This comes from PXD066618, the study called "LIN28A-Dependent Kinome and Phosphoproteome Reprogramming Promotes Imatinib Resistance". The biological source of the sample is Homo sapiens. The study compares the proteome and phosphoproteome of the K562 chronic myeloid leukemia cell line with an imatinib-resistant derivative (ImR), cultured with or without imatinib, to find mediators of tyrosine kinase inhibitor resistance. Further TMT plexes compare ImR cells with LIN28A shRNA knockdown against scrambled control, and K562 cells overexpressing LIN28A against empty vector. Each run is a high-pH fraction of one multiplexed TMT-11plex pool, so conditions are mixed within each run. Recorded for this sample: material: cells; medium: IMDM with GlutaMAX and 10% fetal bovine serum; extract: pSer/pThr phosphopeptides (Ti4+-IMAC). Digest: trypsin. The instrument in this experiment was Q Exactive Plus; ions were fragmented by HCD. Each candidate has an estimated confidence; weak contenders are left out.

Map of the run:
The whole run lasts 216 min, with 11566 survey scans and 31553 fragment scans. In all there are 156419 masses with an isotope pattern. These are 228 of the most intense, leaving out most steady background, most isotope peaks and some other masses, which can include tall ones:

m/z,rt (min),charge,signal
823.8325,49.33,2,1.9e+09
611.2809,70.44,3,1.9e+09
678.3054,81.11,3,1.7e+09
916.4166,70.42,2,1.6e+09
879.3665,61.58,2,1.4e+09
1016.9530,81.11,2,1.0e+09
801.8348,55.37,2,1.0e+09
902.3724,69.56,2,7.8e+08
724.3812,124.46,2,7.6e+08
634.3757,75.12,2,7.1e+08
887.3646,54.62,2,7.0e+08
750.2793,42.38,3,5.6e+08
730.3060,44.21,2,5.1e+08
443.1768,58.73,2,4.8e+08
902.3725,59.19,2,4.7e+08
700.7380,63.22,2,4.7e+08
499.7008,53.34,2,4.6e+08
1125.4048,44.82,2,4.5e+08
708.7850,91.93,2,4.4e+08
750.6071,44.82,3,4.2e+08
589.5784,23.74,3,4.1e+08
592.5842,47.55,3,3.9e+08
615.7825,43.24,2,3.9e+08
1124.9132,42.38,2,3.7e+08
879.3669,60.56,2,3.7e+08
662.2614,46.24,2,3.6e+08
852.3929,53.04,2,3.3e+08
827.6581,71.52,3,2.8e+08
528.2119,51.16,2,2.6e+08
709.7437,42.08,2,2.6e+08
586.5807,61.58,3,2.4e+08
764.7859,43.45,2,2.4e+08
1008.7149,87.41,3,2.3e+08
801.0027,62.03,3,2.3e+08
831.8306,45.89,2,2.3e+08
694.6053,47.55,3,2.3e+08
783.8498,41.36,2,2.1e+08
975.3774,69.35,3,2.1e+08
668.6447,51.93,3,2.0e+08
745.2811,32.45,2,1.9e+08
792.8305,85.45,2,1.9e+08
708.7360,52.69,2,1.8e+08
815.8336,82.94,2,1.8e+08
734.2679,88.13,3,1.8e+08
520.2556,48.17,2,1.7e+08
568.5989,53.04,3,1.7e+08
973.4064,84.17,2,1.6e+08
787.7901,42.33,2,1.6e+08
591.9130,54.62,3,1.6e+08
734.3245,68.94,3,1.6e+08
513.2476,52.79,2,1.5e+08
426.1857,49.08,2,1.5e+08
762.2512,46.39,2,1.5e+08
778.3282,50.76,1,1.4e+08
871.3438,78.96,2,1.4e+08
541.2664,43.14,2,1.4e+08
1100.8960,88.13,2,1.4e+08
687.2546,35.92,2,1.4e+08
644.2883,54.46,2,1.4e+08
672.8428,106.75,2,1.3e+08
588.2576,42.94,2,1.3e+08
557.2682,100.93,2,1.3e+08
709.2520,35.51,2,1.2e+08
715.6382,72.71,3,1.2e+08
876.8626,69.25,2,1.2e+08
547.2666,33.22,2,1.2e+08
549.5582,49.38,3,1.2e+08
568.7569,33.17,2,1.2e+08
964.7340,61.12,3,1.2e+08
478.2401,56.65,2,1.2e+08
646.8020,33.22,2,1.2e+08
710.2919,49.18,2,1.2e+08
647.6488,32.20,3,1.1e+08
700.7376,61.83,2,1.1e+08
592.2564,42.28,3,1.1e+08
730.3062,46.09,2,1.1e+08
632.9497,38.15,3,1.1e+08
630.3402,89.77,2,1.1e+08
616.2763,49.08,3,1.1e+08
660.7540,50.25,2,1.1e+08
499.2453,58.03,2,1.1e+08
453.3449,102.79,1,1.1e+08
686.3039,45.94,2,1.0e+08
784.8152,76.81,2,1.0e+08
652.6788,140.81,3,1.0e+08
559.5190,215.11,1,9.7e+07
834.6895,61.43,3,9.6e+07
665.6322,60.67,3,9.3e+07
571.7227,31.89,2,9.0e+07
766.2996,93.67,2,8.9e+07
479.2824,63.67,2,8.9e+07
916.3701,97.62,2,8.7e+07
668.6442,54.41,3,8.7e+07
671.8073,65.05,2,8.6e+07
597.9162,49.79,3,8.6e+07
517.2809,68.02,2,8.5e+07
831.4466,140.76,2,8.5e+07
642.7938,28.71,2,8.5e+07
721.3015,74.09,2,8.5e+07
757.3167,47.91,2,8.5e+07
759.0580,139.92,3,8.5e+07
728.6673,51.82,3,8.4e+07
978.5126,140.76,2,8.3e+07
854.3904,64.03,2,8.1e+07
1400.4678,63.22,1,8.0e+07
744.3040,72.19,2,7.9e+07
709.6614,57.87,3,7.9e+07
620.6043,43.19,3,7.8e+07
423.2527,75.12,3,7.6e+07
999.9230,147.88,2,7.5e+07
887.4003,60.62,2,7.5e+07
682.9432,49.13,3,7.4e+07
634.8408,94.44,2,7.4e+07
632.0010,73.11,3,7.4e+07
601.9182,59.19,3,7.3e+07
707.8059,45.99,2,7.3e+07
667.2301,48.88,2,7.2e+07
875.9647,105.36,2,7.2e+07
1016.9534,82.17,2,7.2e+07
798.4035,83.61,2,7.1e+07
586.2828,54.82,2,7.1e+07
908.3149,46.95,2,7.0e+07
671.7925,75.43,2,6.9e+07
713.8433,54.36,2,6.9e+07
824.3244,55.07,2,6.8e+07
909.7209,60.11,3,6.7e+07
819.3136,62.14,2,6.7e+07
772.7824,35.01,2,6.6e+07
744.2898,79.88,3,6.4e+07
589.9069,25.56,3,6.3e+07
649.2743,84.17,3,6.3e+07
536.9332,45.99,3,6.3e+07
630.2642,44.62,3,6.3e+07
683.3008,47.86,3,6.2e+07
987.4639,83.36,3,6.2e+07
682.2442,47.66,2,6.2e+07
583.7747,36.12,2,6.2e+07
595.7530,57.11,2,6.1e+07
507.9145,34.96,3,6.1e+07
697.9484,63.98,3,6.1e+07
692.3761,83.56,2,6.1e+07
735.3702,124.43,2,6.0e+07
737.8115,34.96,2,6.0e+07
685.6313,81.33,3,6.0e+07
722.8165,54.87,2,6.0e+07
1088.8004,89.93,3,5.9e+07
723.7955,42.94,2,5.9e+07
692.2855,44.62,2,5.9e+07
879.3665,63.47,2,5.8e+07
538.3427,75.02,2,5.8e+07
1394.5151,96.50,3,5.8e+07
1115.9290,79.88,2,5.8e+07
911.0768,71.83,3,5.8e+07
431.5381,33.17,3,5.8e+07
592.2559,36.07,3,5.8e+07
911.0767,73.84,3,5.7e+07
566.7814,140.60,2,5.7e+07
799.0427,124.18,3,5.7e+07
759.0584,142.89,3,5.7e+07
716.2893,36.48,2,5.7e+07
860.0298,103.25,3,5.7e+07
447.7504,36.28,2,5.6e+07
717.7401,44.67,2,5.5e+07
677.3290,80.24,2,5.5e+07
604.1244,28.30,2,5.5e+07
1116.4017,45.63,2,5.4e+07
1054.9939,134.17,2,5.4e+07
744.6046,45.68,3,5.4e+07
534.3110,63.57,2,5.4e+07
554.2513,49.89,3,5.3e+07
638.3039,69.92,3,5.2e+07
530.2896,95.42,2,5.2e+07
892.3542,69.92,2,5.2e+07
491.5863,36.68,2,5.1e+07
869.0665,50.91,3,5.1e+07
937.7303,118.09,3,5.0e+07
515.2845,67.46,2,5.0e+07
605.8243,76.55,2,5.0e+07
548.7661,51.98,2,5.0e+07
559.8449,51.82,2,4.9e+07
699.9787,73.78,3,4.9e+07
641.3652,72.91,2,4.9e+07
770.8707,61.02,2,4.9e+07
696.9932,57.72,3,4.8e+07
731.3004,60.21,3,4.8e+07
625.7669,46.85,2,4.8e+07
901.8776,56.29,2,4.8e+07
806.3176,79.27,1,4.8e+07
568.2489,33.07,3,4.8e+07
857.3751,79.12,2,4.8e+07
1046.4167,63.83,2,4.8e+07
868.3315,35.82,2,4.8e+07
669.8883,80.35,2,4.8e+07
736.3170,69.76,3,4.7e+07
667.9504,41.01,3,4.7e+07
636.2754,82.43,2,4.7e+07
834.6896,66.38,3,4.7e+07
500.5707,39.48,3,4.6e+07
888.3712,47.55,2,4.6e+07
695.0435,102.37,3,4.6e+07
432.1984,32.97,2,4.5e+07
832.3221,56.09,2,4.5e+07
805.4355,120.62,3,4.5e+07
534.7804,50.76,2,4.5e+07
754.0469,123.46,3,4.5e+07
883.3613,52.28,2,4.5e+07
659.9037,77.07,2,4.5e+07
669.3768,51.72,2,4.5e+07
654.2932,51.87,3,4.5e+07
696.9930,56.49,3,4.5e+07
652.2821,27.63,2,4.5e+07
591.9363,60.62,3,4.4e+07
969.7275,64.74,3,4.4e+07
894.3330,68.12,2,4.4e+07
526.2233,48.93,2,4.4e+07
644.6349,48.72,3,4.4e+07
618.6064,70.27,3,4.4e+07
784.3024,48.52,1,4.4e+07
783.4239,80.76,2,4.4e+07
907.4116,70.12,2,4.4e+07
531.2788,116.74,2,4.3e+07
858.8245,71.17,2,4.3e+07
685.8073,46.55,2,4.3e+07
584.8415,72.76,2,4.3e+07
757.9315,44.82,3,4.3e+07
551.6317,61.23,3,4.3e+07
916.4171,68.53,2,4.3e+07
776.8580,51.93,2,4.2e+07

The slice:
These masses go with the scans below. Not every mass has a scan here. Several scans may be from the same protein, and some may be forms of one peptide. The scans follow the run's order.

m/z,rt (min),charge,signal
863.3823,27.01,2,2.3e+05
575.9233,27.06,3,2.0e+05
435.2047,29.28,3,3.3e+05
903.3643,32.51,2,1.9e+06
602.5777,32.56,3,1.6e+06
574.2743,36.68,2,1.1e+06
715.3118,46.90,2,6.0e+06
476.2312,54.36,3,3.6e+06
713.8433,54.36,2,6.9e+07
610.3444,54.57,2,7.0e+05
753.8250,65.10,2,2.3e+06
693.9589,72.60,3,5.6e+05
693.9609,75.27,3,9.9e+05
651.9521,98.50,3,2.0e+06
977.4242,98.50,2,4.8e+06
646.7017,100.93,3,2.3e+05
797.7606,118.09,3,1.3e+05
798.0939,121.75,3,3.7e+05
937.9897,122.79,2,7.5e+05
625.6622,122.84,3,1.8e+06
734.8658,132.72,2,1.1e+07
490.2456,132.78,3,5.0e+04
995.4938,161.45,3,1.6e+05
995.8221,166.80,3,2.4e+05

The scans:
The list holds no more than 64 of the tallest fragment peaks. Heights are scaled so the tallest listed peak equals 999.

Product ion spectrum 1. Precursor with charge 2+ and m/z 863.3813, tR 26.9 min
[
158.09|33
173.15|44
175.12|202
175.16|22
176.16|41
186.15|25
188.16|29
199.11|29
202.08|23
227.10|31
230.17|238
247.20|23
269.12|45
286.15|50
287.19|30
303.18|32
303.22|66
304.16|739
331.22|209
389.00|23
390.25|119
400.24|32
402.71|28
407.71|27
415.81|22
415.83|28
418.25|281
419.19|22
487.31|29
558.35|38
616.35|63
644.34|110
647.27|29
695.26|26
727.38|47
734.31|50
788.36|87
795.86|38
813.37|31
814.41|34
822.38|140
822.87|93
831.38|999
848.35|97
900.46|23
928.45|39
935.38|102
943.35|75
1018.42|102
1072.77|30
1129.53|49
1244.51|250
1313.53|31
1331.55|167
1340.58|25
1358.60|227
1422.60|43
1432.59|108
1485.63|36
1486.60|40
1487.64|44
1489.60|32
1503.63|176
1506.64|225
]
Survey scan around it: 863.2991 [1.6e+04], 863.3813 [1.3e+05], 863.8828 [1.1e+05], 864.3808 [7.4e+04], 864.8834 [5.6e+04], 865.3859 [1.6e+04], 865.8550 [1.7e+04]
Labelled peaks:
  175.12 y1 +R
  304.16 y2 +E
  419.19 y3 +D
  647.27 y5 +NN
  734.31 y6 +S
  848.35 y7 +N
  935.38 y8 +S
  331.22 b1 +[TMT6plex]-T
  418.25 b2 +S
  644.34 b4 +PE
  1422.60 b11
  158.09 y1-NH3
  286.15 y2-H2O
  1018.42 y9-CH4SO
  1244.51 y11-CH4SO
  1331.55 y12-CH4SO
  400.24 b2-H2O
  727.38 b5-CH4SO
  814.41 b6-CH4SO
  928.45 b7-CH4SO
  1129.53 b9-CH4SO
  1358.60 b11-CH4SO
  1487.64 b12-CH4SO
  303.22 a1
  390.25 a2
  487.31 a3
  616.35 a4
  831.38 precursor-CH4SO^2+
  230.17 whole tag
Sequence: [TMT6plex]-TSPEM[Oxidation]SNSNNDER
Confidence in the match: 99%
Other possibilities: -
Protein: Telomere-associated protein RIF1 (RIF1, Q5UIP0)

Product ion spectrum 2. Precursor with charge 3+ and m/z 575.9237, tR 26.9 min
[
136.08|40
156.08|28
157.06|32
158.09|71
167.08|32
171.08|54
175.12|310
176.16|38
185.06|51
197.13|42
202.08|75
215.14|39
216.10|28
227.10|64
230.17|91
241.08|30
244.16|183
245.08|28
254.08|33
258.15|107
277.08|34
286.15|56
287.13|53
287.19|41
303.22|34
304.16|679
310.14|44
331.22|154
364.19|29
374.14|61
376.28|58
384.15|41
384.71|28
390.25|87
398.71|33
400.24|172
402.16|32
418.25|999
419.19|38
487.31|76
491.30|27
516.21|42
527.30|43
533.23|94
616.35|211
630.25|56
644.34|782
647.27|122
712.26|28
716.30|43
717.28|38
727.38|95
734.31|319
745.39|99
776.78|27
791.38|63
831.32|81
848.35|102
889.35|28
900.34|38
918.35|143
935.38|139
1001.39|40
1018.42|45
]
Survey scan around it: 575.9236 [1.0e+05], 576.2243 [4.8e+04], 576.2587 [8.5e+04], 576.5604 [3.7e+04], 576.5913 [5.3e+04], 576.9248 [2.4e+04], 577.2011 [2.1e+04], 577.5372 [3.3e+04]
Same neutral mass as scan 1, in a different charge state and at about the same time. The peaks in common include scan 1's b4, y1, y2, y3, y5, y6, y7 and y8.
Labelled peaks:
  175.12 y1 +R
  304.16 y2 +E
  419.19 y3 +D
  533.23 y4 +N
  647.27 y5 +N
  734.31 y6 +S
  848.35 y7 +N
  935.38 y8 +S
  331.22 b1 +[TMT6plex]-T
  418.25 b2 +S
  644.34 b4 +PE
  791.38 b5 +M[Oxidation]
  158.09 y1-NH3
  286.15 y2-H2O
  287.13 y2-NH3
  402.16 y3-NH3
  516.21 y4-NH3
  630.25 y5-NH3
  716.30 y6-H2O
  717.28 y6-NH3
  831.32 y7-NH3
  918.35 y8-NH3
  1018.42 y9-CH4SO
  400.24 b2-H2O
  727.38 b5-CH4SO
  303.22 a1
  390.25 a2
  487.31 a3
  616.35 a4
  202.08 internal SN
  227.10 internal PE
  245.08 internal DE
  277.08 internal EM[Oxidation]
  374.14 internal PEM[Oxidation]
  230.17 whole tag
Sequence: [TMT6plex]-TSPEM[Oxidation]SNSNNDER
Confidence in the match: 99%
Other possibilities: -
Protein: Telomere-associated protein RIF1 (RIF1, Q5UIP0)

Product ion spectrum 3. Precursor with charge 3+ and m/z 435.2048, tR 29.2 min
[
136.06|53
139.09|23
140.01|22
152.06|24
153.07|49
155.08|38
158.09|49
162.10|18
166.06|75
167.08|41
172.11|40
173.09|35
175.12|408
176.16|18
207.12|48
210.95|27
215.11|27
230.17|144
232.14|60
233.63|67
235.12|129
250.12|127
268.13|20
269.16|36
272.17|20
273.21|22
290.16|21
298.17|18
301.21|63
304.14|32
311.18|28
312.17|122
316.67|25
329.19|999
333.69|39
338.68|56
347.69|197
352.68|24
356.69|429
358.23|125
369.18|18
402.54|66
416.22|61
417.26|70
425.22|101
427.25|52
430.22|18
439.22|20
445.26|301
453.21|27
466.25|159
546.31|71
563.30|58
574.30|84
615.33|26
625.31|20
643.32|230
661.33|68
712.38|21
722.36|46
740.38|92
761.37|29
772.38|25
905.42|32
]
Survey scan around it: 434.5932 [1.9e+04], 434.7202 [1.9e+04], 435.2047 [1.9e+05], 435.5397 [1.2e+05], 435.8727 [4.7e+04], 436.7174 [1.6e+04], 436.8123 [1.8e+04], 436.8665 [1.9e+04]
Labelled peaks:
  175.12 y1 +R
  232.14 y2 +G
  329.19 y3 +P
  466.25 y4 +H
  233.63 y4^2+
  563.30 y5 +P
  301.21 b1 +[TMT6plex]-A
  358.23 b2 +G
  445.26 b3 +S
  574.30 b4 +E
  158.09 y1-NH3
  215.11 y2-NH3
  311.18 y3-H2O
  312.17 y3-NH3
  316.67 y6-H3PO4^2+
  761.37 y7-H3PO4
  905.42 y9-H3PO4
  453.21 y9-H3PO4^2+
  427.25 b3-H2O
  643.32 b5-H3PO4
  740.38 b6-H3PO4
  439.22 b7-H3PO4^2+
  273.21 a1
  417.26 a3
  546.31 a4
  402.54 precursor-H3PO4^3+
  155.08 internal PG
  207.12 internal PH-CO
  235.12 internal PH
  230.17 whole tag
Sequence: [TMT6plex]-AGSES[Phospho]PHPGR
Confidence in the match: 99%
Other possibilities: -
Protein: Nck-associated protein 5-like (NCKAP5L, Q9HCH0)

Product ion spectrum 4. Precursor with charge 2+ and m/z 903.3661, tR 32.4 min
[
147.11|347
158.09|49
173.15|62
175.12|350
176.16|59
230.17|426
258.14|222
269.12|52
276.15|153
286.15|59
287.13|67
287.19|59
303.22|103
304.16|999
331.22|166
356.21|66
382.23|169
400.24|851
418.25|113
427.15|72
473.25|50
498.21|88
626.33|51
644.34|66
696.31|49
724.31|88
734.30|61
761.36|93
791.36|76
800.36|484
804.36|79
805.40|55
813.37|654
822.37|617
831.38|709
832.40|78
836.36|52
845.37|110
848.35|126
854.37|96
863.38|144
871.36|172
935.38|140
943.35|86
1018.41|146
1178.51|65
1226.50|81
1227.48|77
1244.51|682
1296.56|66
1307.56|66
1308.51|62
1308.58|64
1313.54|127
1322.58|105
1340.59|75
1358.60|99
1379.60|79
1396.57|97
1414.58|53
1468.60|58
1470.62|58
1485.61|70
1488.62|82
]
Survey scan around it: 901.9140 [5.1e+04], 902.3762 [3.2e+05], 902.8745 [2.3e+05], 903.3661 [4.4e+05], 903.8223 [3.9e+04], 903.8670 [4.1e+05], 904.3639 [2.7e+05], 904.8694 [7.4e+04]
Compared with scan 2, this peptide measures about 79.97 Da heavier. The peaks in common include that scan's b1, y1, y2, y6, y7 and y8. Shifted by that mass: that scan's b2 to 498.21, b4 to 724.31.
Labelled peaks:
  175.12 y1 +R
  304.16 y2 +E
  734.30 y6
  848.35 y7 +N
  935.38 y8 +S
  1308.51 y11 +PEM[Oxidation]
  331.22 b1 +[TMT6plex]-T
  498.21 b2 +S[Phospho]
  724.31 b4 +PE
  158.09 y1-NH3
  286.15 y2-H2O
  287.13 y2-NH3
  1018.41 y9-CH4SO
  1244.51 y11-CH4SO
  400.24 b2-H3PO4
  626.33 b4-H3PO4
  303.22 a1
  696.31 a4
  854.37 precursor-H3PO4^2+
  871.36 precursor-CH4SO^2+
  230.17 whole tag
Sequence: [TMT6plex]-TS[Phospho]PEM[Oxidation]SNSNNDER
Confidence in the match: 99%
Other possibilities: -
Protein: Telomere-associated protein RIF1 (RIF1, Q5UIP0)

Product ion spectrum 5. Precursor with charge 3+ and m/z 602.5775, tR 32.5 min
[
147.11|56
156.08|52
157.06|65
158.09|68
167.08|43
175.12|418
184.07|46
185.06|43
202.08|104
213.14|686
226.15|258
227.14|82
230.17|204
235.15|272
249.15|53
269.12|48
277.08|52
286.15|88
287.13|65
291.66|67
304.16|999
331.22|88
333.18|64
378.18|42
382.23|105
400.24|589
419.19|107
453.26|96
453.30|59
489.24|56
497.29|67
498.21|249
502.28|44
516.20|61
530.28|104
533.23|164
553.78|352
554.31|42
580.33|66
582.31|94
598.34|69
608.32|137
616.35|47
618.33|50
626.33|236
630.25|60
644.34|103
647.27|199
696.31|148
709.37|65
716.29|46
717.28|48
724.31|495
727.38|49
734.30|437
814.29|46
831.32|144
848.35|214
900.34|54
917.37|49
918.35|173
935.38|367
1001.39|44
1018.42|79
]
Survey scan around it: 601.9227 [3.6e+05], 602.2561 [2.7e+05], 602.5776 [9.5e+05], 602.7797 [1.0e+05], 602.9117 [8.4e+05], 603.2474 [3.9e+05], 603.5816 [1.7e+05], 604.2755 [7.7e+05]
Same neutral mass as scan 4, at another charge and at about the same time. The peaks in common include scan 4's b1, b2, b4, y1, y2, y6, y7 and y8.
Labelled peaks:
  175.12 y1 +R
  304.16 y2 +E
  419.19 y3 +D
  533.23 y4 +N
  647.27 y5 +N
  734.30 y6 +S
  848.35 y7 +N
  935.38 y8 +S
  331.22 b1 +[TMT6plex]-T
  498.21 b2 +S[Phospho]
  724.31 b4 +PE
  158.09 y1-NH3
  286.15 y2-H2O
  287.13 y2-NH3
  516.20 y4-NH3
  630.25 y5-NH3
  716.29 y6-H2O
  717.28 y6-NH3
  831.32 y7-NH3
  917.37 y8-H2O
  918.35 y8-NH3
  1018.42 y9-CH4SO
  400.24 b2-H3PO4
  497.29 b3-H3PO4
  626.33 b4-H3PO4
  696.31 a4
  184.07 internal SN-H2O
  202.08 internal SN
  277.08 internal EM[Oxidation]
  230.17 whole tag
Sequence: [TMT6plex]-TS[Phospho]PEM[Oxidation]SNSNNDER
Confidence in the match: 98%
Other possibilities: -
Protein: Telomere-associated protein RIF1 (RIF1, Q5UIP0)

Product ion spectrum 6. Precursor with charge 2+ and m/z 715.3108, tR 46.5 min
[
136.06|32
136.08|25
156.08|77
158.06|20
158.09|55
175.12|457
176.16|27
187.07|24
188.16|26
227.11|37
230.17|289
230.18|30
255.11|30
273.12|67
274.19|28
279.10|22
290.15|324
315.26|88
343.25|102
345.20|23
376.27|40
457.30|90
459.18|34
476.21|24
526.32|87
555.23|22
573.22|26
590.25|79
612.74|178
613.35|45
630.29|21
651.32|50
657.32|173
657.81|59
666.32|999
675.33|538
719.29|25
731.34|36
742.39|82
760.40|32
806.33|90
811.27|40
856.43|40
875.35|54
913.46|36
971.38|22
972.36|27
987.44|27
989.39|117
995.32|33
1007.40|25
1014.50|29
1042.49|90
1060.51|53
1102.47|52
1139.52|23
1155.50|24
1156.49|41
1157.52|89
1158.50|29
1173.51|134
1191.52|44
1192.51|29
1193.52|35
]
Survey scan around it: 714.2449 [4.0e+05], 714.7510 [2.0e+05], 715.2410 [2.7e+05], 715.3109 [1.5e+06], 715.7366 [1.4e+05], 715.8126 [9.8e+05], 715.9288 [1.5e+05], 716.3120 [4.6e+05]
Labelled peaks:
  175.12 y1 +R
  290.15 y2 +D
  476.21 y4 +GE
  590.25 y5 +N
  719.29 y6 +E
  806.33 y7 +S
  343.25 b1 +[TMT6plex]-L
  457.30 b2 +N
  158.09 y1-NH3
  273.12 y2-NH3
  459.18 y4-NH3
  573.22 y5-NH3
  875.35 y8-H3PO4
  989.39 y9-H3PO4
  526.32 b3-H3PO4
  613.35 b4-H3PO4
  742.39 b5-H3PO4
  856.43 b6-H3PO4
  913.46 b7-H3PO4
  1042.49 b8-H3PO4
  1157.52 b9-H3PO4
  315.26 a1
  666.32 precursor-H3PO4^2+
  187.07 internal GE
  230.17 whole tag
Sequence: [TMT6plex]-LNS[Phospho]SENGEDR
Confidence in the match: 98%
Other possibilities: -
Protein: Arginine/serine-rich coiled-coil protein 2 (RSRC2, Q7L4I2)

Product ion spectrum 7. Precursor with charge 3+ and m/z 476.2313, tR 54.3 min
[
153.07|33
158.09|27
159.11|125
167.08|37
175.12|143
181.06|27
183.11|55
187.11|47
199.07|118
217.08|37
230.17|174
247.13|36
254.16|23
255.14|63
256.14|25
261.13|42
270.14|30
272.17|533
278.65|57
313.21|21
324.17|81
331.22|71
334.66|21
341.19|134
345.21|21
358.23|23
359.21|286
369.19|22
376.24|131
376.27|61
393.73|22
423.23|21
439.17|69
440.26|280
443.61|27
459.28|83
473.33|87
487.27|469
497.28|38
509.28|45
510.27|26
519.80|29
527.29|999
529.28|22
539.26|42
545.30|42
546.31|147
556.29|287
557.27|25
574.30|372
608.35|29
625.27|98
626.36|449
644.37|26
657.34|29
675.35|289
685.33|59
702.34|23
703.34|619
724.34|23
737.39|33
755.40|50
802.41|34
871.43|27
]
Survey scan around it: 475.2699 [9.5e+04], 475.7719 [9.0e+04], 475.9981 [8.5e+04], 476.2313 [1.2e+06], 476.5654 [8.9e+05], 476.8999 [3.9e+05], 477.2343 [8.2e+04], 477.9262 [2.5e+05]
Labelled peaks:
  175.12 y1 +R
  272.17 y2 +P
  439.17 y3 +S[Phospho]
  625.27 y5 +SV
  724.34 y6 +V
  359.21 b1 +[TMT6plex]-E
  487.27 b2 +Q
  574.30 b3 +S
  703.34 b4 +E
  802.41 b5 +V
  158.09 y1-NH3
  254.16 y2-H2O
  255.14 y2-NH3
  341.19 y3-H3PO4
  440.26 y4-H3PO4
  527.29 y5-H3PO4
  626.36 y6-H3PO4
  755.40 y7-H3PO4
  556.29 b3-H2O
  557.27 b3-NH3
  685.33 b4-H2O
  871.43 b6-H2O
  331.22 a1
  459.28 a2
  546.31 a3
  675.35 a4
  159.11 internal VS-CO
  187.11 internal VS
  199.07 internal SE-H2O
  217.08 internal SE
  230.17 whole tag
Sequence: [TMT6plex]-EQSEVSVS[Phospho]PR
Confidence in the match: 99%
Other possibilities: -
Protein: Arginine/serine-rich coiled-coil protein 2 (RSRC2, Q7L4I2)

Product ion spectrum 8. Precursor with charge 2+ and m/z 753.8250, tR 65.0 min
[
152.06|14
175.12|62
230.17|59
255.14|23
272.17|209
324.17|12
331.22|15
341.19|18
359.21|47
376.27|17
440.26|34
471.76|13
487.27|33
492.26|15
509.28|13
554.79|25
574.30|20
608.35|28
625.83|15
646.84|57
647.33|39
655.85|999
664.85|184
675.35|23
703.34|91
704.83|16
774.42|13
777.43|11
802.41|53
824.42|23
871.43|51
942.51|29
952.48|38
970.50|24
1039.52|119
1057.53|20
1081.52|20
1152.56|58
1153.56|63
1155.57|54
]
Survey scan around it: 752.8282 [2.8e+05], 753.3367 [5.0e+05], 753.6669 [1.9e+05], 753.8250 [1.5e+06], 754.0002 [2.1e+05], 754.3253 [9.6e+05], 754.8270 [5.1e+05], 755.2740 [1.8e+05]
Compared with scan 7, this peptide measures about 79.96 Da heavier. Recurring here: scan 7's b1, b2, b3, b4, b5, y1 and y2.
Labelled peaks:
  175.12 y1 +R
  272.17 y2 +P
  359.21 b1 +[TMT6plex]-E
  487.27 b2 +Q
  574.30 b3 +S
  703.34 b4 +E
  802.41 b5 +V
  255.14 y2-NH3
  341.19 y3-H3PO4
  440.26 y4-H3PO4
  871.43 b6-H3PO4
  970.50 b7-H3PO4
  331.22 a1
  675.35 a4
  774.42 a5
  704.83 precursor-H3PO4^2+
  230.17 whole tag
Sequence: [TMT6plex]-EQSEVS[Phospho]VS[Phospho]PR
Confidence in the match: 99%
Other possibilities: -
Protein: Arginine/serine-rich coiled-coil protein 2 (RSRC2, Q7L4I2)

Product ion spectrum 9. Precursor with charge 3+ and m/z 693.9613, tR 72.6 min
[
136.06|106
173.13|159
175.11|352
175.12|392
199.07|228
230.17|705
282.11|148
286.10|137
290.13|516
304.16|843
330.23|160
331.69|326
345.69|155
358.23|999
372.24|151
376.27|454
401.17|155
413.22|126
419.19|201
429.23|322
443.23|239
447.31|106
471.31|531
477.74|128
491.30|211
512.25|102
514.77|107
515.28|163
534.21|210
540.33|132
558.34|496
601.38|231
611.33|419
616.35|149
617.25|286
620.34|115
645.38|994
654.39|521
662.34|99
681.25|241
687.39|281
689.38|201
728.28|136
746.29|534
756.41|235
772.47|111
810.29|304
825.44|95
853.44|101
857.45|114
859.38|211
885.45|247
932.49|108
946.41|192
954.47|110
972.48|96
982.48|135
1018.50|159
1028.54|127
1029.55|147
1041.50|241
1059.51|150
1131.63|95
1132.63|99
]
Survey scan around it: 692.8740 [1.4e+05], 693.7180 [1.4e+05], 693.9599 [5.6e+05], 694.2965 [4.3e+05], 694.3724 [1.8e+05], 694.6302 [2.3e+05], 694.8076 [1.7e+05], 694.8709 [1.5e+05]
Labelled peaks:
  175.12 y1 +R
  304.16 y2 +E
  419.19 y3 +D
  534.21 y4 +D
  681.25 y5 +M[Oxidation]
  810.29 y6 +E
  358.23 b1 +[TMT6plex]-Q
  471.31 b2 +L
  558.34 b3 +S
  687.39 b4 +E
  617.25 y5-CH4SO
  746.29 y6-CH4SO
  859.38 y7-CH4SO
  946.41 y8-CH4SO
  540.33 b3-H2O
  756.41 b5-H3PO4
  885.45 b6-H3PO4
  972.48 b7-H3PO4
  1059.51 b8-H3PO4
  330.23 a1
  230.17 whole tag
Sequence: [TMT6plex]-QLSES[Phospho]ESSLEM[Oxidation]DDER
Confidence in the match: 95%
Other possibilities: -
Protein: Coiled-coil domain-containing protein 6 (CCDC6, Q16204)

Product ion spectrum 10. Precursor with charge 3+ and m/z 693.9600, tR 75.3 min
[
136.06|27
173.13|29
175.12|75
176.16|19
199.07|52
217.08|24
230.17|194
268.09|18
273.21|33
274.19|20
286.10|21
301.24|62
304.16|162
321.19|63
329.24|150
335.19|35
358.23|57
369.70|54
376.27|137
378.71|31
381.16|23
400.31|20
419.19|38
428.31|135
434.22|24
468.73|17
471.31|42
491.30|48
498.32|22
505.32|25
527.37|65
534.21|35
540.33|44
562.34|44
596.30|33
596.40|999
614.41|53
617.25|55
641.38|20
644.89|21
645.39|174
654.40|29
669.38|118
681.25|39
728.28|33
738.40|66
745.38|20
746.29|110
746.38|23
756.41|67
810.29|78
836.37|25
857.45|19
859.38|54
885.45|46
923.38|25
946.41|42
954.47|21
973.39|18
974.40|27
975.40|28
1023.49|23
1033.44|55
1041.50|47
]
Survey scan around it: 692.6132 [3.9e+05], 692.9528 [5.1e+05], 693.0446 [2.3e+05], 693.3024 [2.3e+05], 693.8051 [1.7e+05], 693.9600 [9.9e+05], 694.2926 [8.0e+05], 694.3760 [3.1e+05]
Same precursor as scan 9, but 3 min later. A modification may sit on another residue here, which would move the fragments between the two sites. Shared peaks include that scan's b1, b2, y1, y2, y3, y4, y5 and y6.
Labelled peaks:
  175.12 y1 +R
  304.16 y2 +E
  419.19 y3 +D
  534.21 y4 +D
  681.25 y5 +M[Oxidation]
  810.29 y6 +E
  923.38 y7 +L
  358.23 b1 +[TMT6plex]-Q
  471.31 b2 +L
  617.25 y5-CH4SO
  746.29 y6-CH4SO
  859.38 y7-CH4SO
  946.41 y8-CH4SO
  1033.44 y9-CH4SO
  540.33 b3-H3PO4
  669.38 b4-H3PO4
  756.41 b5-H3PO4
  836.37 b5-H2O
  885.45 b6-H3PO4
  230.17 whole tag
Sequence: [TMT6plex]-QLS[Phospho]ESESSLEM[Oxidation]DDER
Confidence in the match: 98%
Other possibilities: -
Protein: Coiled-coil domain-containing protein 6 (CCDC6, Q16204)

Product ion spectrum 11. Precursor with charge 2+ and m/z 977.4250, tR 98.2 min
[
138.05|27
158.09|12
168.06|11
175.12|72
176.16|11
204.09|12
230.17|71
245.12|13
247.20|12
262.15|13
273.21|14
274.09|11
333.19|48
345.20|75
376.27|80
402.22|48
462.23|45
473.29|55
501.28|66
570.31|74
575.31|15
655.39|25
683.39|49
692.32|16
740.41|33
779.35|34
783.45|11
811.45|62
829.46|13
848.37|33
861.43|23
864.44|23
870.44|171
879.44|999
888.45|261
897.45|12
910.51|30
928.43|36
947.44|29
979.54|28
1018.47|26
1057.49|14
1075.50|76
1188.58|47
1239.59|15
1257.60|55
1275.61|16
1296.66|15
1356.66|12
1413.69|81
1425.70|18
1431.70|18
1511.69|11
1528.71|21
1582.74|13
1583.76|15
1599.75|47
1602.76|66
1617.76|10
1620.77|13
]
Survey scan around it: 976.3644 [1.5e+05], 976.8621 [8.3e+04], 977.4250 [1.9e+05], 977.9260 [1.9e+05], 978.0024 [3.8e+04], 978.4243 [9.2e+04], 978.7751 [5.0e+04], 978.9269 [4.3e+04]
Labelled peaks:
  175.12 y1 +R
  262.15 y2 +S
  333.19 y3 +A
  462.23 y4 +E
  692.32 y6 +TE
  779.35 y7 +S
  345.20 b1 +[TMT6plex]-D
  402.22 b2 +G
  501.28 b3 +V
  158.09 y1-NH3
  245.12 y2-NH3
  848.37 y8-H3PO4
  947.44 y9-H3PO4
  1018.47 y10-H3PO4
  1075.50 y11-H3PO4
  1188.58 y12-H3PO4
  570.31 b4-H3PO4
  683.39 b5-H3PO4
  740.41 b6-H3PO4
  811.45 b7-H3PO4
  910.51 b8-H3PO4
  473.29 a3
  928.43 precursor-H3PO4^2+
  230.17 whole tag
Sequence: [TMT6plex]-DGVS[Phospho]LGAVS[Phospho]STEEASR
Confidence in the match: 95%
Other possibilities: [TMT6plex]-DGVS[Phospho]LGAVSS[Phospho]TEEASR 5%
These differ only in where the modification sits.
Protein: Small integral membrane protein 1 (SMIM1, B2RUZ4)

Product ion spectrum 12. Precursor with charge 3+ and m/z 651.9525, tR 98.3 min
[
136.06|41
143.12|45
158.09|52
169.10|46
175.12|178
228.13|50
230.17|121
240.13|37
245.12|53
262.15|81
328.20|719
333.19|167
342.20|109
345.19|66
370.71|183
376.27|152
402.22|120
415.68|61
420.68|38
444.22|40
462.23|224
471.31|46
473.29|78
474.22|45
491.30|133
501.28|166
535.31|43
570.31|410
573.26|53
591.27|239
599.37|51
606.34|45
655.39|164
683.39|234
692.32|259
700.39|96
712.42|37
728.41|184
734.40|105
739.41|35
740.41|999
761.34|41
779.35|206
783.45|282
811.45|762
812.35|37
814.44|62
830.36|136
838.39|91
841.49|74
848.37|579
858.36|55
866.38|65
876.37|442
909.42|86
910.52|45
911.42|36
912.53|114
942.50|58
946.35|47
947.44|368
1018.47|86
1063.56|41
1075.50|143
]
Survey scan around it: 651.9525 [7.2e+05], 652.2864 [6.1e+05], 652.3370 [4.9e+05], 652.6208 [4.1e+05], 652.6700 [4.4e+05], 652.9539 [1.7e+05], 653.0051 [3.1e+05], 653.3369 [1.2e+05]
The same neutral mass as scan 11, at another charge and at about the same time. Recurring here: that scan's b2, b3, y1, y2, y3, y4, y6 and y7.
Labelled peaks:
  175.12 y1 +R
  262.15 y2 +S
  333.19 y3 +A
  462.23 y4 +E
  591.27 y5 +E
  692.32 y6 +T
  779.35 y7 +S
  946.35 y8 +S[Phospho]
  345.19 b1 +[TMT6plex]-D
  402.22 b2 +G
  501.28 b3 +V
  838.39 b6 +S[Phospho]LG
  909.42 b7 +A
  158.09 y1-NH3
  245.12 y2-NH3
  444.22 y4-H2O
  573.26 y5-H2O
  761.34 y7-H2O
  848.37 y8-H3PO4
  947.44 y9-H3PO4
  474.22 y9-H3PO4^2+
  1018.47 y10-H3PO4
  1075.50 y11-H3PO4
  570.31 b4-H3PO4
  683.39 b5-H3PO4
  740.41 b6-H3PO4
  811.45 b7-H3PO4
  910.52 b8-H3PO4
  473.29 a3
  228.13 internal GAV
  230.17 whole tag
Sequence: [TMT6plex]-DGVS[Phospho]LGAVS[Phospho]STEEASR
Confidence in the match: 95%
Other possibilities: -
Protein: Small integral membrane protein 1 (SMIM1, B2RUZ4)

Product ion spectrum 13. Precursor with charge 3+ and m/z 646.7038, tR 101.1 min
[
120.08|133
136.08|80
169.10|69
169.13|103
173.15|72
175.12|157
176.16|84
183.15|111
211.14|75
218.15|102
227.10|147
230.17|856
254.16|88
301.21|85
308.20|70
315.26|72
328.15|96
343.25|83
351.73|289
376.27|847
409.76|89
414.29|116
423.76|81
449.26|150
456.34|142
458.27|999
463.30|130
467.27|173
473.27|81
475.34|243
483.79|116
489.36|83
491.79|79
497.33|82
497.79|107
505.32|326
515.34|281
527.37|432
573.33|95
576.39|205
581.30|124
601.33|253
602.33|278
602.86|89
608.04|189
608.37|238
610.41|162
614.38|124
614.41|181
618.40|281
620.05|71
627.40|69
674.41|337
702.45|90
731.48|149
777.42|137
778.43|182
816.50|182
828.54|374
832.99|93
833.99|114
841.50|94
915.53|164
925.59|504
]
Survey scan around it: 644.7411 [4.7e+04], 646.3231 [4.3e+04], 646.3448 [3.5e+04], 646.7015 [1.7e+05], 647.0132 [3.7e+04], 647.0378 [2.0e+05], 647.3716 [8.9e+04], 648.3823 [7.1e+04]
Labelled peaks:
  376.27 y1 +K[TMT6plex]
  505.32 y2 +E
  618.40 y3 +L
  731.48 y4 +L
  828.54 y5 +P
  925.59 y6 +P
  463.30 y6^2+
  702.45 b2 +[TMT6plex]-K[TMT6plex]D
  351.73 b2^2+
  423.76 b4^2+ +GS
  581.30 y8-H2O^2+
  915.53 b5-H3PO4
  458.27 b5-H3PO4^2+
  308.20 internal PPL
  230.17 whole tag
Sequence: [TMT6plex]-K[TMT6plex]DGSS[Phospho]PPLLEK[TMT6plex]
Confidence in the match: 98%
Other possibilities: -
Protein: BCL-6 corepressor (BCOR, Q6W2J9)

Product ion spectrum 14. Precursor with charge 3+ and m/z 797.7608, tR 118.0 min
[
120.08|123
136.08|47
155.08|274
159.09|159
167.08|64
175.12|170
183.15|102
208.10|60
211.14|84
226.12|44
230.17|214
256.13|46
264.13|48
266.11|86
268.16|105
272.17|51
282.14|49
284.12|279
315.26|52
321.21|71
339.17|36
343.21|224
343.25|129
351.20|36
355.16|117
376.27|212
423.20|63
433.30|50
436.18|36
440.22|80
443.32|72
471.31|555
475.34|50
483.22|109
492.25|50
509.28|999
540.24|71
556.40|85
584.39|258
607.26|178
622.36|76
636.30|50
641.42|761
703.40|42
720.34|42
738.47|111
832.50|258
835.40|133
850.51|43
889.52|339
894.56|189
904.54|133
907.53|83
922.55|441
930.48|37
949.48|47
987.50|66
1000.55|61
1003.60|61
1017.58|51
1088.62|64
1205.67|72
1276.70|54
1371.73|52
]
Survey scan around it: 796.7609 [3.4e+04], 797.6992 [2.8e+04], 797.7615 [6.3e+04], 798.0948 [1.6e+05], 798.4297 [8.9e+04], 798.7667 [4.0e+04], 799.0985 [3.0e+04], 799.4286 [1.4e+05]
Labelled peaks:
  175.12 y1 +R
  343.21 y3 +PA
  607.26 y5 +PS[Phospho]
  720.34 y6 +L
  930.48 y8 +PL
  987.50 y9 +G
  343.25 b1 +[TMT6plex]-L
  471.31 b2 +Q
  584.39 b3 +I
  641.42 b4 +G
  738.47 b5 +P
  922.55 b7 +PS
  1205.67 b10 +PGE
  1276.70 b11 +A
  509.28 y5-H3PO4
  622.36 y6-H3PO4
  832.50 y8-H3PO4
  889.52 y9-H3PO4
  1017.58 y10-H3PO4
  1088.62 y11-H3PO4
  1371.73 y14-H3PO4
  904.54 b7-H2O
  315.26 a1
  443.32 a2
  556.40 a3
  894.56 a7
  155.08 internal GP
  183.15 internal PL-CO
  211.14 internal PL
  264.13 internal PPS-H2O
  266.11 internal PGE-H2O
  268.16 internal IGP
  282.14 internal PPS
  284.12 internal PGE
  339.17 internal GPPS
  355.16 internal PGEA
  483.22 internal PGEAQ
  540.24 internal PGEAQG
  230.17 whole tag
Sequence: [TMT6plex]-LQIGPPSPGEAQGPLLPS[Phospho]PAR
Confidence in the match: 99%
Other possibilities: -
Protein: Nck-associated protein 5-like (NCKAP5L, Q9HCH0)

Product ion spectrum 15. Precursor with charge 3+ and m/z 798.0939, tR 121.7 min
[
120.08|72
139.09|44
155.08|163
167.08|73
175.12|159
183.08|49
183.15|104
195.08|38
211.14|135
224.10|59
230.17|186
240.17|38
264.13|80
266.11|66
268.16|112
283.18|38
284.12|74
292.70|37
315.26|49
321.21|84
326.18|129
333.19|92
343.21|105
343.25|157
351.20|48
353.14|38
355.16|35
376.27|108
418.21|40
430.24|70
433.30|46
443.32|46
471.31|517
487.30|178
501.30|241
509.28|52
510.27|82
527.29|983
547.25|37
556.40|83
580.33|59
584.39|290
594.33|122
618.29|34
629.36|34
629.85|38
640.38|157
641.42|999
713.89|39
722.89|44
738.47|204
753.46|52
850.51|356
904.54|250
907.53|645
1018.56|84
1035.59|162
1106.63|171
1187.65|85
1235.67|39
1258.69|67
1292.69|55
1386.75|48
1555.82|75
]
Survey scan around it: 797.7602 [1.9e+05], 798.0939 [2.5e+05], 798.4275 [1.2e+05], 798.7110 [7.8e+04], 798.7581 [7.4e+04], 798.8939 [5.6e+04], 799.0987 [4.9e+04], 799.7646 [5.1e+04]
Labelled peaks:
  175.12 y1 +R
  343.21 y3 +PA
  430.24 y4 +S
  527.29 y5 +P
  640.38 y6 +L
  753.46 y7 +L
  850.51 y8 +P
  907.53 y9 +G
  1035.59 y10 +Q
  1106.63 y11 +A
  1235.67 y12 +E
  1292.69 y13 +G
  343.25 b1 +[TMT6plex]-L
  471.31 b2 +Q
  584.39 b3 +I
  641.42 b4 +G
  738.47 b5 +P
  326.18 y3-NH3
  509.28 y5-H2O
  510.27 y5-NH3
  1018.56 y10-NH3
  1555.82 y16-H3PO4
  904.54 b7-H3PO4
  1187.65 b10-H3PO4
  1258.69 b11-H3PO4
  1386.75 b12-H3PO4
  315.26 a1
  443.32 a2
  556.40 a3
  155.08 internal GP
  183.15 internal PL-CO
  211.14 internal PL
  266.11 internal PGE-H2O
  268.16 internal IGP
  284.12 internal PGE
  355.16 internal PGEA
  230.17 whole tag
Sequence: [TMT6plex]-LQIGPPS[Phospho]PGEAQGPLLPSPAR at M+1
Confidence in the match: 99%
Other possibilities: -
Protein: Nck-associated protein 5-like (NCKAP5L, Q9HCH0)

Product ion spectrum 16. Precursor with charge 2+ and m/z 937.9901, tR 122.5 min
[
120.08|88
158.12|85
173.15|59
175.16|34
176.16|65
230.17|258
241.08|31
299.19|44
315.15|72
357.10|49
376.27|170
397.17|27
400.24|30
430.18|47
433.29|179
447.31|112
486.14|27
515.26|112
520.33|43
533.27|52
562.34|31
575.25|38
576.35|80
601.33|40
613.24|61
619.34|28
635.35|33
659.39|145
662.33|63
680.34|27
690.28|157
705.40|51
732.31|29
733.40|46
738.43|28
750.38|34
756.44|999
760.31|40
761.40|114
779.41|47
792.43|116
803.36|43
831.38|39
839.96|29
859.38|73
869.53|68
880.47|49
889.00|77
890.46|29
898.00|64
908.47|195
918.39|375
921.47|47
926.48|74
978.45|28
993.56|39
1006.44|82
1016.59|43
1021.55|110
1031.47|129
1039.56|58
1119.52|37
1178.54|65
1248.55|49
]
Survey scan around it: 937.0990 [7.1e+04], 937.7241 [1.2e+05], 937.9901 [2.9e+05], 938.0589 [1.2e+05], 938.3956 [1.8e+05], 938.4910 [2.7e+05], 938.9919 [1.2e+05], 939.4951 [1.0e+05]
Labelled peaks:
  376.27 y1 +K[TMT6plex]
  433.29 y2 +G
  562.34 y3 +E
  659.39 y4 +P
  756.44 y5 +P
  869.53 y6 +I
  1016.59 y7 +F
  397.17 b1 +[TMT6plex]-S[Phospho]
  613.24 b3 +TD
  760.31 b4 +F
  859.38 b5 +V
  1006.44 b6 +F
  1119.52 b7 +I
  738.43 y5-H2O
  400.24 b2-H3PO4
  515.26 b3-H3PO4
  662.33 b4-H3PO4
  761.40 b5-H3PO4
  908.47 b6-H3PO4
  1021.55 b7-H3PO4
  732.31 a4
  831.38 a5
  978.45 a6
  889.00 precursor-H3PO4^2+
  120.08 imm. F
  230.17 whole tag
Sequence: [TMT6plex]-S[Phospho]TDFVFIPPEGK[TMT6plex]
Confidence in the match: 95%
Other possibilities: -
Protein: Telomere-associated protein RIF1 (RIF1, Q5UIP0)

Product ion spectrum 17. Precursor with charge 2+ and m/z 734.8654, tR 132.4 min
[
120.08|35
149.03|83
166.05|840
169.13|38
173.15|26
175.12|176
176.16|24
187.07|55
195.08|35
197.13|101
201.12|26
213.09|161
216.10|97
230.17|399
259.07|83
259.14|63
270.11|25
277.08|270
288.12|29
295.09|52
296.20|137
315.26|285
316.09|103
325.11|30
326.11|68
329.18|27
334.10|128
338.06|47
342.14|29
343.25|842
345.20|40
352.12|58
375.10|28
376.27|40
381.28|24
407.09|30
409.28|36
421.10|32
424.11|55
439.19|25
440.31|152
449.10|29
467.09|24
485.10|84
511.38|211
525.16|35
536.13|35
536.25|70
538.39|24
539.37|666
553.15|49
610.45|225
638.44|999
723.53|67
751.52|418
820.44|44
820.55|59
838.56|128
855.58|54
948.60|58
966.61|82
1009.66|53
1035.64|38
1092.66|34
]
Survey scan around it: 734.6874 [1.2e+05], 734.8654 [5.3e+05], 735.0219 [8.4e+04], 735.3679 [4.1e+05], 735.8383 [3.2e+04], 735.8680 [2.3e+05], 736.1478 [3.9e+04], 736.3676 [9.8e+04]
Labelled peaks:
  166.05 y1 +M[Oxidation]
  295.09 y2 +E
  352.12 y3 +G
  343.25 b1 +[TMT6plex]-L
  440.31 b2 +P
  539.37 b3 +V
  638.44 b4 +V
  751.52 b5 +I
  838.56 b6 +S
  966.61 b7 +Q
  277.08 y2-H2O
  288.12 y3-CH4SO
  334.10 y3-H2O
  485.10 y4-H2O
  820.55 b6-H2O
  948.60 b7-H2O
  315.26 a1
  511.38 a3
  610.45 a4
  723.53 a5
  169.13 internal PV-CO
  187.07 internal GE
  197.13 internal PV
  201.12 internal IS
  216.10 internal SQ
  296.20 internal PVV
  329.18 internal ISQ
  338.06 internal C[Trioxidation]GE
  409.28 internal PVVI
  424.11 internal SQC[Trioxidation]G
  230.17 whole tag
Sequence: [TMT6plex]-LPVVISQC[Trioxidation]GEM[Oxidation]
Confidence in the match: 90%
Other possibilities: -
Protein: Peptidyl-prolyl cis-trans isomerase H (PPIH, O43447)

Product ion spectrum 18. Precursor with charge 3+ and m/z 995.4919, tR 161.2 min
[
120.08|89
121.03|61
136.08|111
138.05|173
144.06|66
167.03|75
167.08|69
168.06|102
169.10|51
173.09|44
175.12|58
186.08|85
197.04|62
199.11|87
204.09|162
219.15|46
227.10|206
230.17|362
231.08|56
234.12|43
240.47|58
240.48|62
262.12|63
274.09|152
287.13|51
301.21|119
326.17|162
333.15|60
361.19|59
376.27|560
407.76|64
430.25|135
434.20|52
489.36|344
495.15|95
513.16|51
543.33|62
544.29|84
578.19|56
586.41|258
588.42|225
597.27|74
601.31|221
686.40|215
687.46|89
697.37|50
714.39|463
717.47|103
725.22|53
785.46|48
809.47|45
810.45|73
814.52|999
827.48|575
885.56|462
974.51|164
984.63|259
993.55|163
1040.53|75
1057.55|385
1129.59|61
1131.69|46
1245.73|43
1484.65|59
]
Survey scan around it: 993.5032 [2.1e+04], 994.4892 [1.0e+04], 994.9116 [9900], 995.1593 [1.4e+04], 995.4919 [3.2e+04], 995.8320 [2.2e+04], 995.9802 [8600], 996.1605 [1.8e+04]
Labelled peaks:
  376.27 y1 +K[TMT6plex]
  489.36 y2 +L
  588.42 y3 +V
  717.47 y4 +E
  814.52 y5 +P
  407.76 y5^2+
  885.56 y6 +A
  984.63 y7 +V
  1131.69 y8 +F
  1245.73 y9 +N
  301.21 b1 +[TMT6plex]-A
  326.17 internal PEV
  333.15 internal ANF
  361.19 internal NFV
  120.08 imm. F
  136.08 imm. Y
  230.17 whole tag
Sequence: [TMT6plex]-AGNGLLMT[Phospho]PC[Carbamidomethyl]YT[Phospho]ANFVAPEVLK[TMT6plex]
Confidence in the match: 55%
Other possibilities: [TMT6plex]-AGNGLLMT[Phospho]PC[Carbamidomethyl]Y[Phospho]TANFVAPEVLK[TMT6plex] 35%
These differ only in where the modification sits.
Protein: Ribosomal protein S6 kinase alpha-2 (RPS6KA2, Q15349)

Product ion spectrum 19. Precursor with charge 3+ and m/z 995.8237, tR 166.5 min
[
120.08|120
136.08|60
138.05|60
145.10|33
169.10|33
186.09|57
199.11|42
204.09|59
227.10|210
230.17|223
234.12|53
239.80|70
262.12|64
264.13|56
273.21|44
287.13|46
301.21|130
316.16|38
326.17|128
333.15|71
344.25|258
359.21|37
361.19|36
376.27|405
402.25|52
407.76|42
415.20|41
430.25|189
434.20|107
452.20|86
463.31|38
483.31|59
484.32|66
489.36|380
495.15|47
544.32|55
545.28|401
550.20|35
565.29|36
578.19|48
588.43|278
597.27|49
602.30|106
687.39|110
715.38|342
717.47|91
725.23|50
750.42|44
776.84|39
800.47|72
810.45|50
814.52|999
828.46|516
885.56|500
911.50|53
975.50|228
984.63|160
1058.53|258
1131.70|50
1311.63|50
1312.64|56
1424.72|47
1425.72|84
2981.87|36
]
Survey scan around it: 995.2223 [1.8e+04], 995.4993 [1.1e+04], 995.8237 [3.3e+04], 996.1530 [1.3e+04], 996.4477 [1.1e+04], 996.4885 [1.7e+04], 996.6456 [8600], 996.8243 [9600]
Labelled peaks:
  376.27 y1 +K[TMT6plex]
  489.36 y2 +L
  588.43 y3 +V
  717.47 y4 +E
  814.52 y5 +P
  407.76 y5^2+
  885.56 y6 +A
  984.63 y7 +V
  1131.70 y8 +F
  301.21 b1 +[TMT6plex]-A
  273.21 a1
  326.17 internal PEV
  333.15 internal ANF
  361.19 internal NFV
  120.08 imm. F
  136.08 imm. Y
  230.17 whole tag
Sequence: [TMT6plex]-AGNGLLMT[Phospho]PC[Carbamidomethyl]YT[Phospho]ANFVAPEVLK[TMT6plex] at M+1
Confidence in the match: 50%
Other possibilities: [TMT6plex]-AGNGLLMT[Phospho]PC[Carbamidomethyl]Y[Phospho]TANFVAPEVLK[TMT6plex] at M+1 40%; none of these 10%
These differ only in where the modification sits.
Protein: Ribosomal protein S6 kinase alpha-2 (RPS6KA2, Q15349)

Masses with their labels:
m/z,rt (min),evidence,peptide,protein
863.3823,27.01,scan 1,[TMT6plex]-TSPEM[Oxidation]SNSNNDER,RIF1
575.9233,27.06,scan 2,[TMT6plex]-TSPEM[Oxidation]SNSNNDER,RIF1
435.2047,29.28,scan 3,[TMT6plex]-AGSES[Phospho]PHPGR,NCKAP5L
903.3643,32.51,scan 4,[TMT6plex]-TS[Phospho]PEM[Oxidation]SNSNNDER,RIF1
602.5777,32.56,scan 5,[TMT6plex]-TS[Phospho]PEM[Oxidation]SNSNNDER,RIF1
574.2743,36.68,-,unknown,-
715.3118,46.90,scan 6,[TMT6plex]-LNS[Phospho]SENGEDR,RSRC2
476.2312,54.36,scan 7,[TMT6plex]-EQSEVSVS[Phospho]PR,RSRC2
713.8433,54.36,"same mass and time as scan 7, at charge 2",[TMT6plex]-EQSEVSVS[Phospho]PR,RSRC2
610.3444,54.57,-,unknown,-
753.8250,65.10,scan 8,[TMT6plex]-EQSEVS[Phospho]VS[Phospho]PR,RSRC2
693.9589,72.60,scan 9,[TMT6plex]-QLSES[Phospho]ESSLEM[Oxidation]DDER,CCDC6
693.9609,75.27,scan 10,[TMT6plex]-QLS[Phospho]ESESSLEM[Oxidation]DDER,CCDC6
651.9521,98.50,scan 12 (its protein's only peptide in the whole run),[TMT6plex]-DGVS[Phospho]LGAVS[Phospho]STEEASR,SMIM1 (rests on one peptide)
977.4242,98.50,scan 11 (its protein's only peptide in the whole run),[TMT6plex]-DGVS[Phospho]LGAVS[Phospho]STEEASR (site uncertain),SMIM1 (rests on one peptide)
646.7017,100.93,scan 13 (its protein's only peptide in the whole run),[TMT6plex]-K[TMT6plex]DGSS[Phospho]PPLLEK[TMT6plex],BCOR (rests on one peptide)
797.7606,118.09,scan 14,[TMT6plex]-LQIGPPSPGEAQGPLLPS[Phospho]PAR,NCKAP5L
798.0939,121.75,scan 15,[TMT6plex]-LQIGPPS[Phospho]PGEAQGPLLPSPAR at M+1,NCKAP5L
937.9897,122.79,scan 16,[TMT6plex]-S[Phospho]TDFVFIPPEGK[TMT6plex],RIF1
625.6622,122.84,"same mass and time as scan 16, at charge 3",[TMT6plex]-S[Phospho]TDFVFIPPEGK[TMT6plex],RIF1
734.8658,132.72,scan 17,[TMT6plex]-LPVVISQC[Trioxidation]GEM[Oxidation],PPIH
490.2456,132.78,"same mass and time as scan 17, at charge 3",[TMT6plex]-LPVVISQC[Trioxidation]GEM[Oxidation],PPIH
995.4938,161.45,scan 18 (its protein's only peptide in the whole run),[TMT6plex]-AGNGLLMT[Phospho]PC[Carbamidomethyl]YT[Phospho]ANFVAPEVLK[TMT6plex] (site uncertain),RPS6KA2 (rests on one peptide)
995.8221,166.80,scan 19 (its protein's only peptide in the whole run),[TMT6plex]-AGNGLLMT[Phospho]PC[Carbamidomethyl]YT[Phospho]ANFVAPEVLK[TMT6plex] at M+1 (site uncertain),RPS6KA2 (rests on one peptide)

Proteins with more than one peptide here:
- Scans 1, 2, 4, 5 and 16: 2 peptides of Telomere-associated protein RIF1 (RIF1, Q5UIP0). These scans cover residues 1046-1057 and 1161-1173 of its 2472 residues.
- Scans 3, 14 and 15: 2 peptides of Nck-associated protein 5-like (NCKAP5L, Q9HCH0). These scans cover residues 434-454 and 626-635 of its 1334 residues.
- Scans 6, 7 and 8: 2 peptides of Arginine/serine-rich coiled-coil protein 2 (RSRC2, Q7L4I2). These scans cover residues 25-34 and 102-111 of its 434 residues.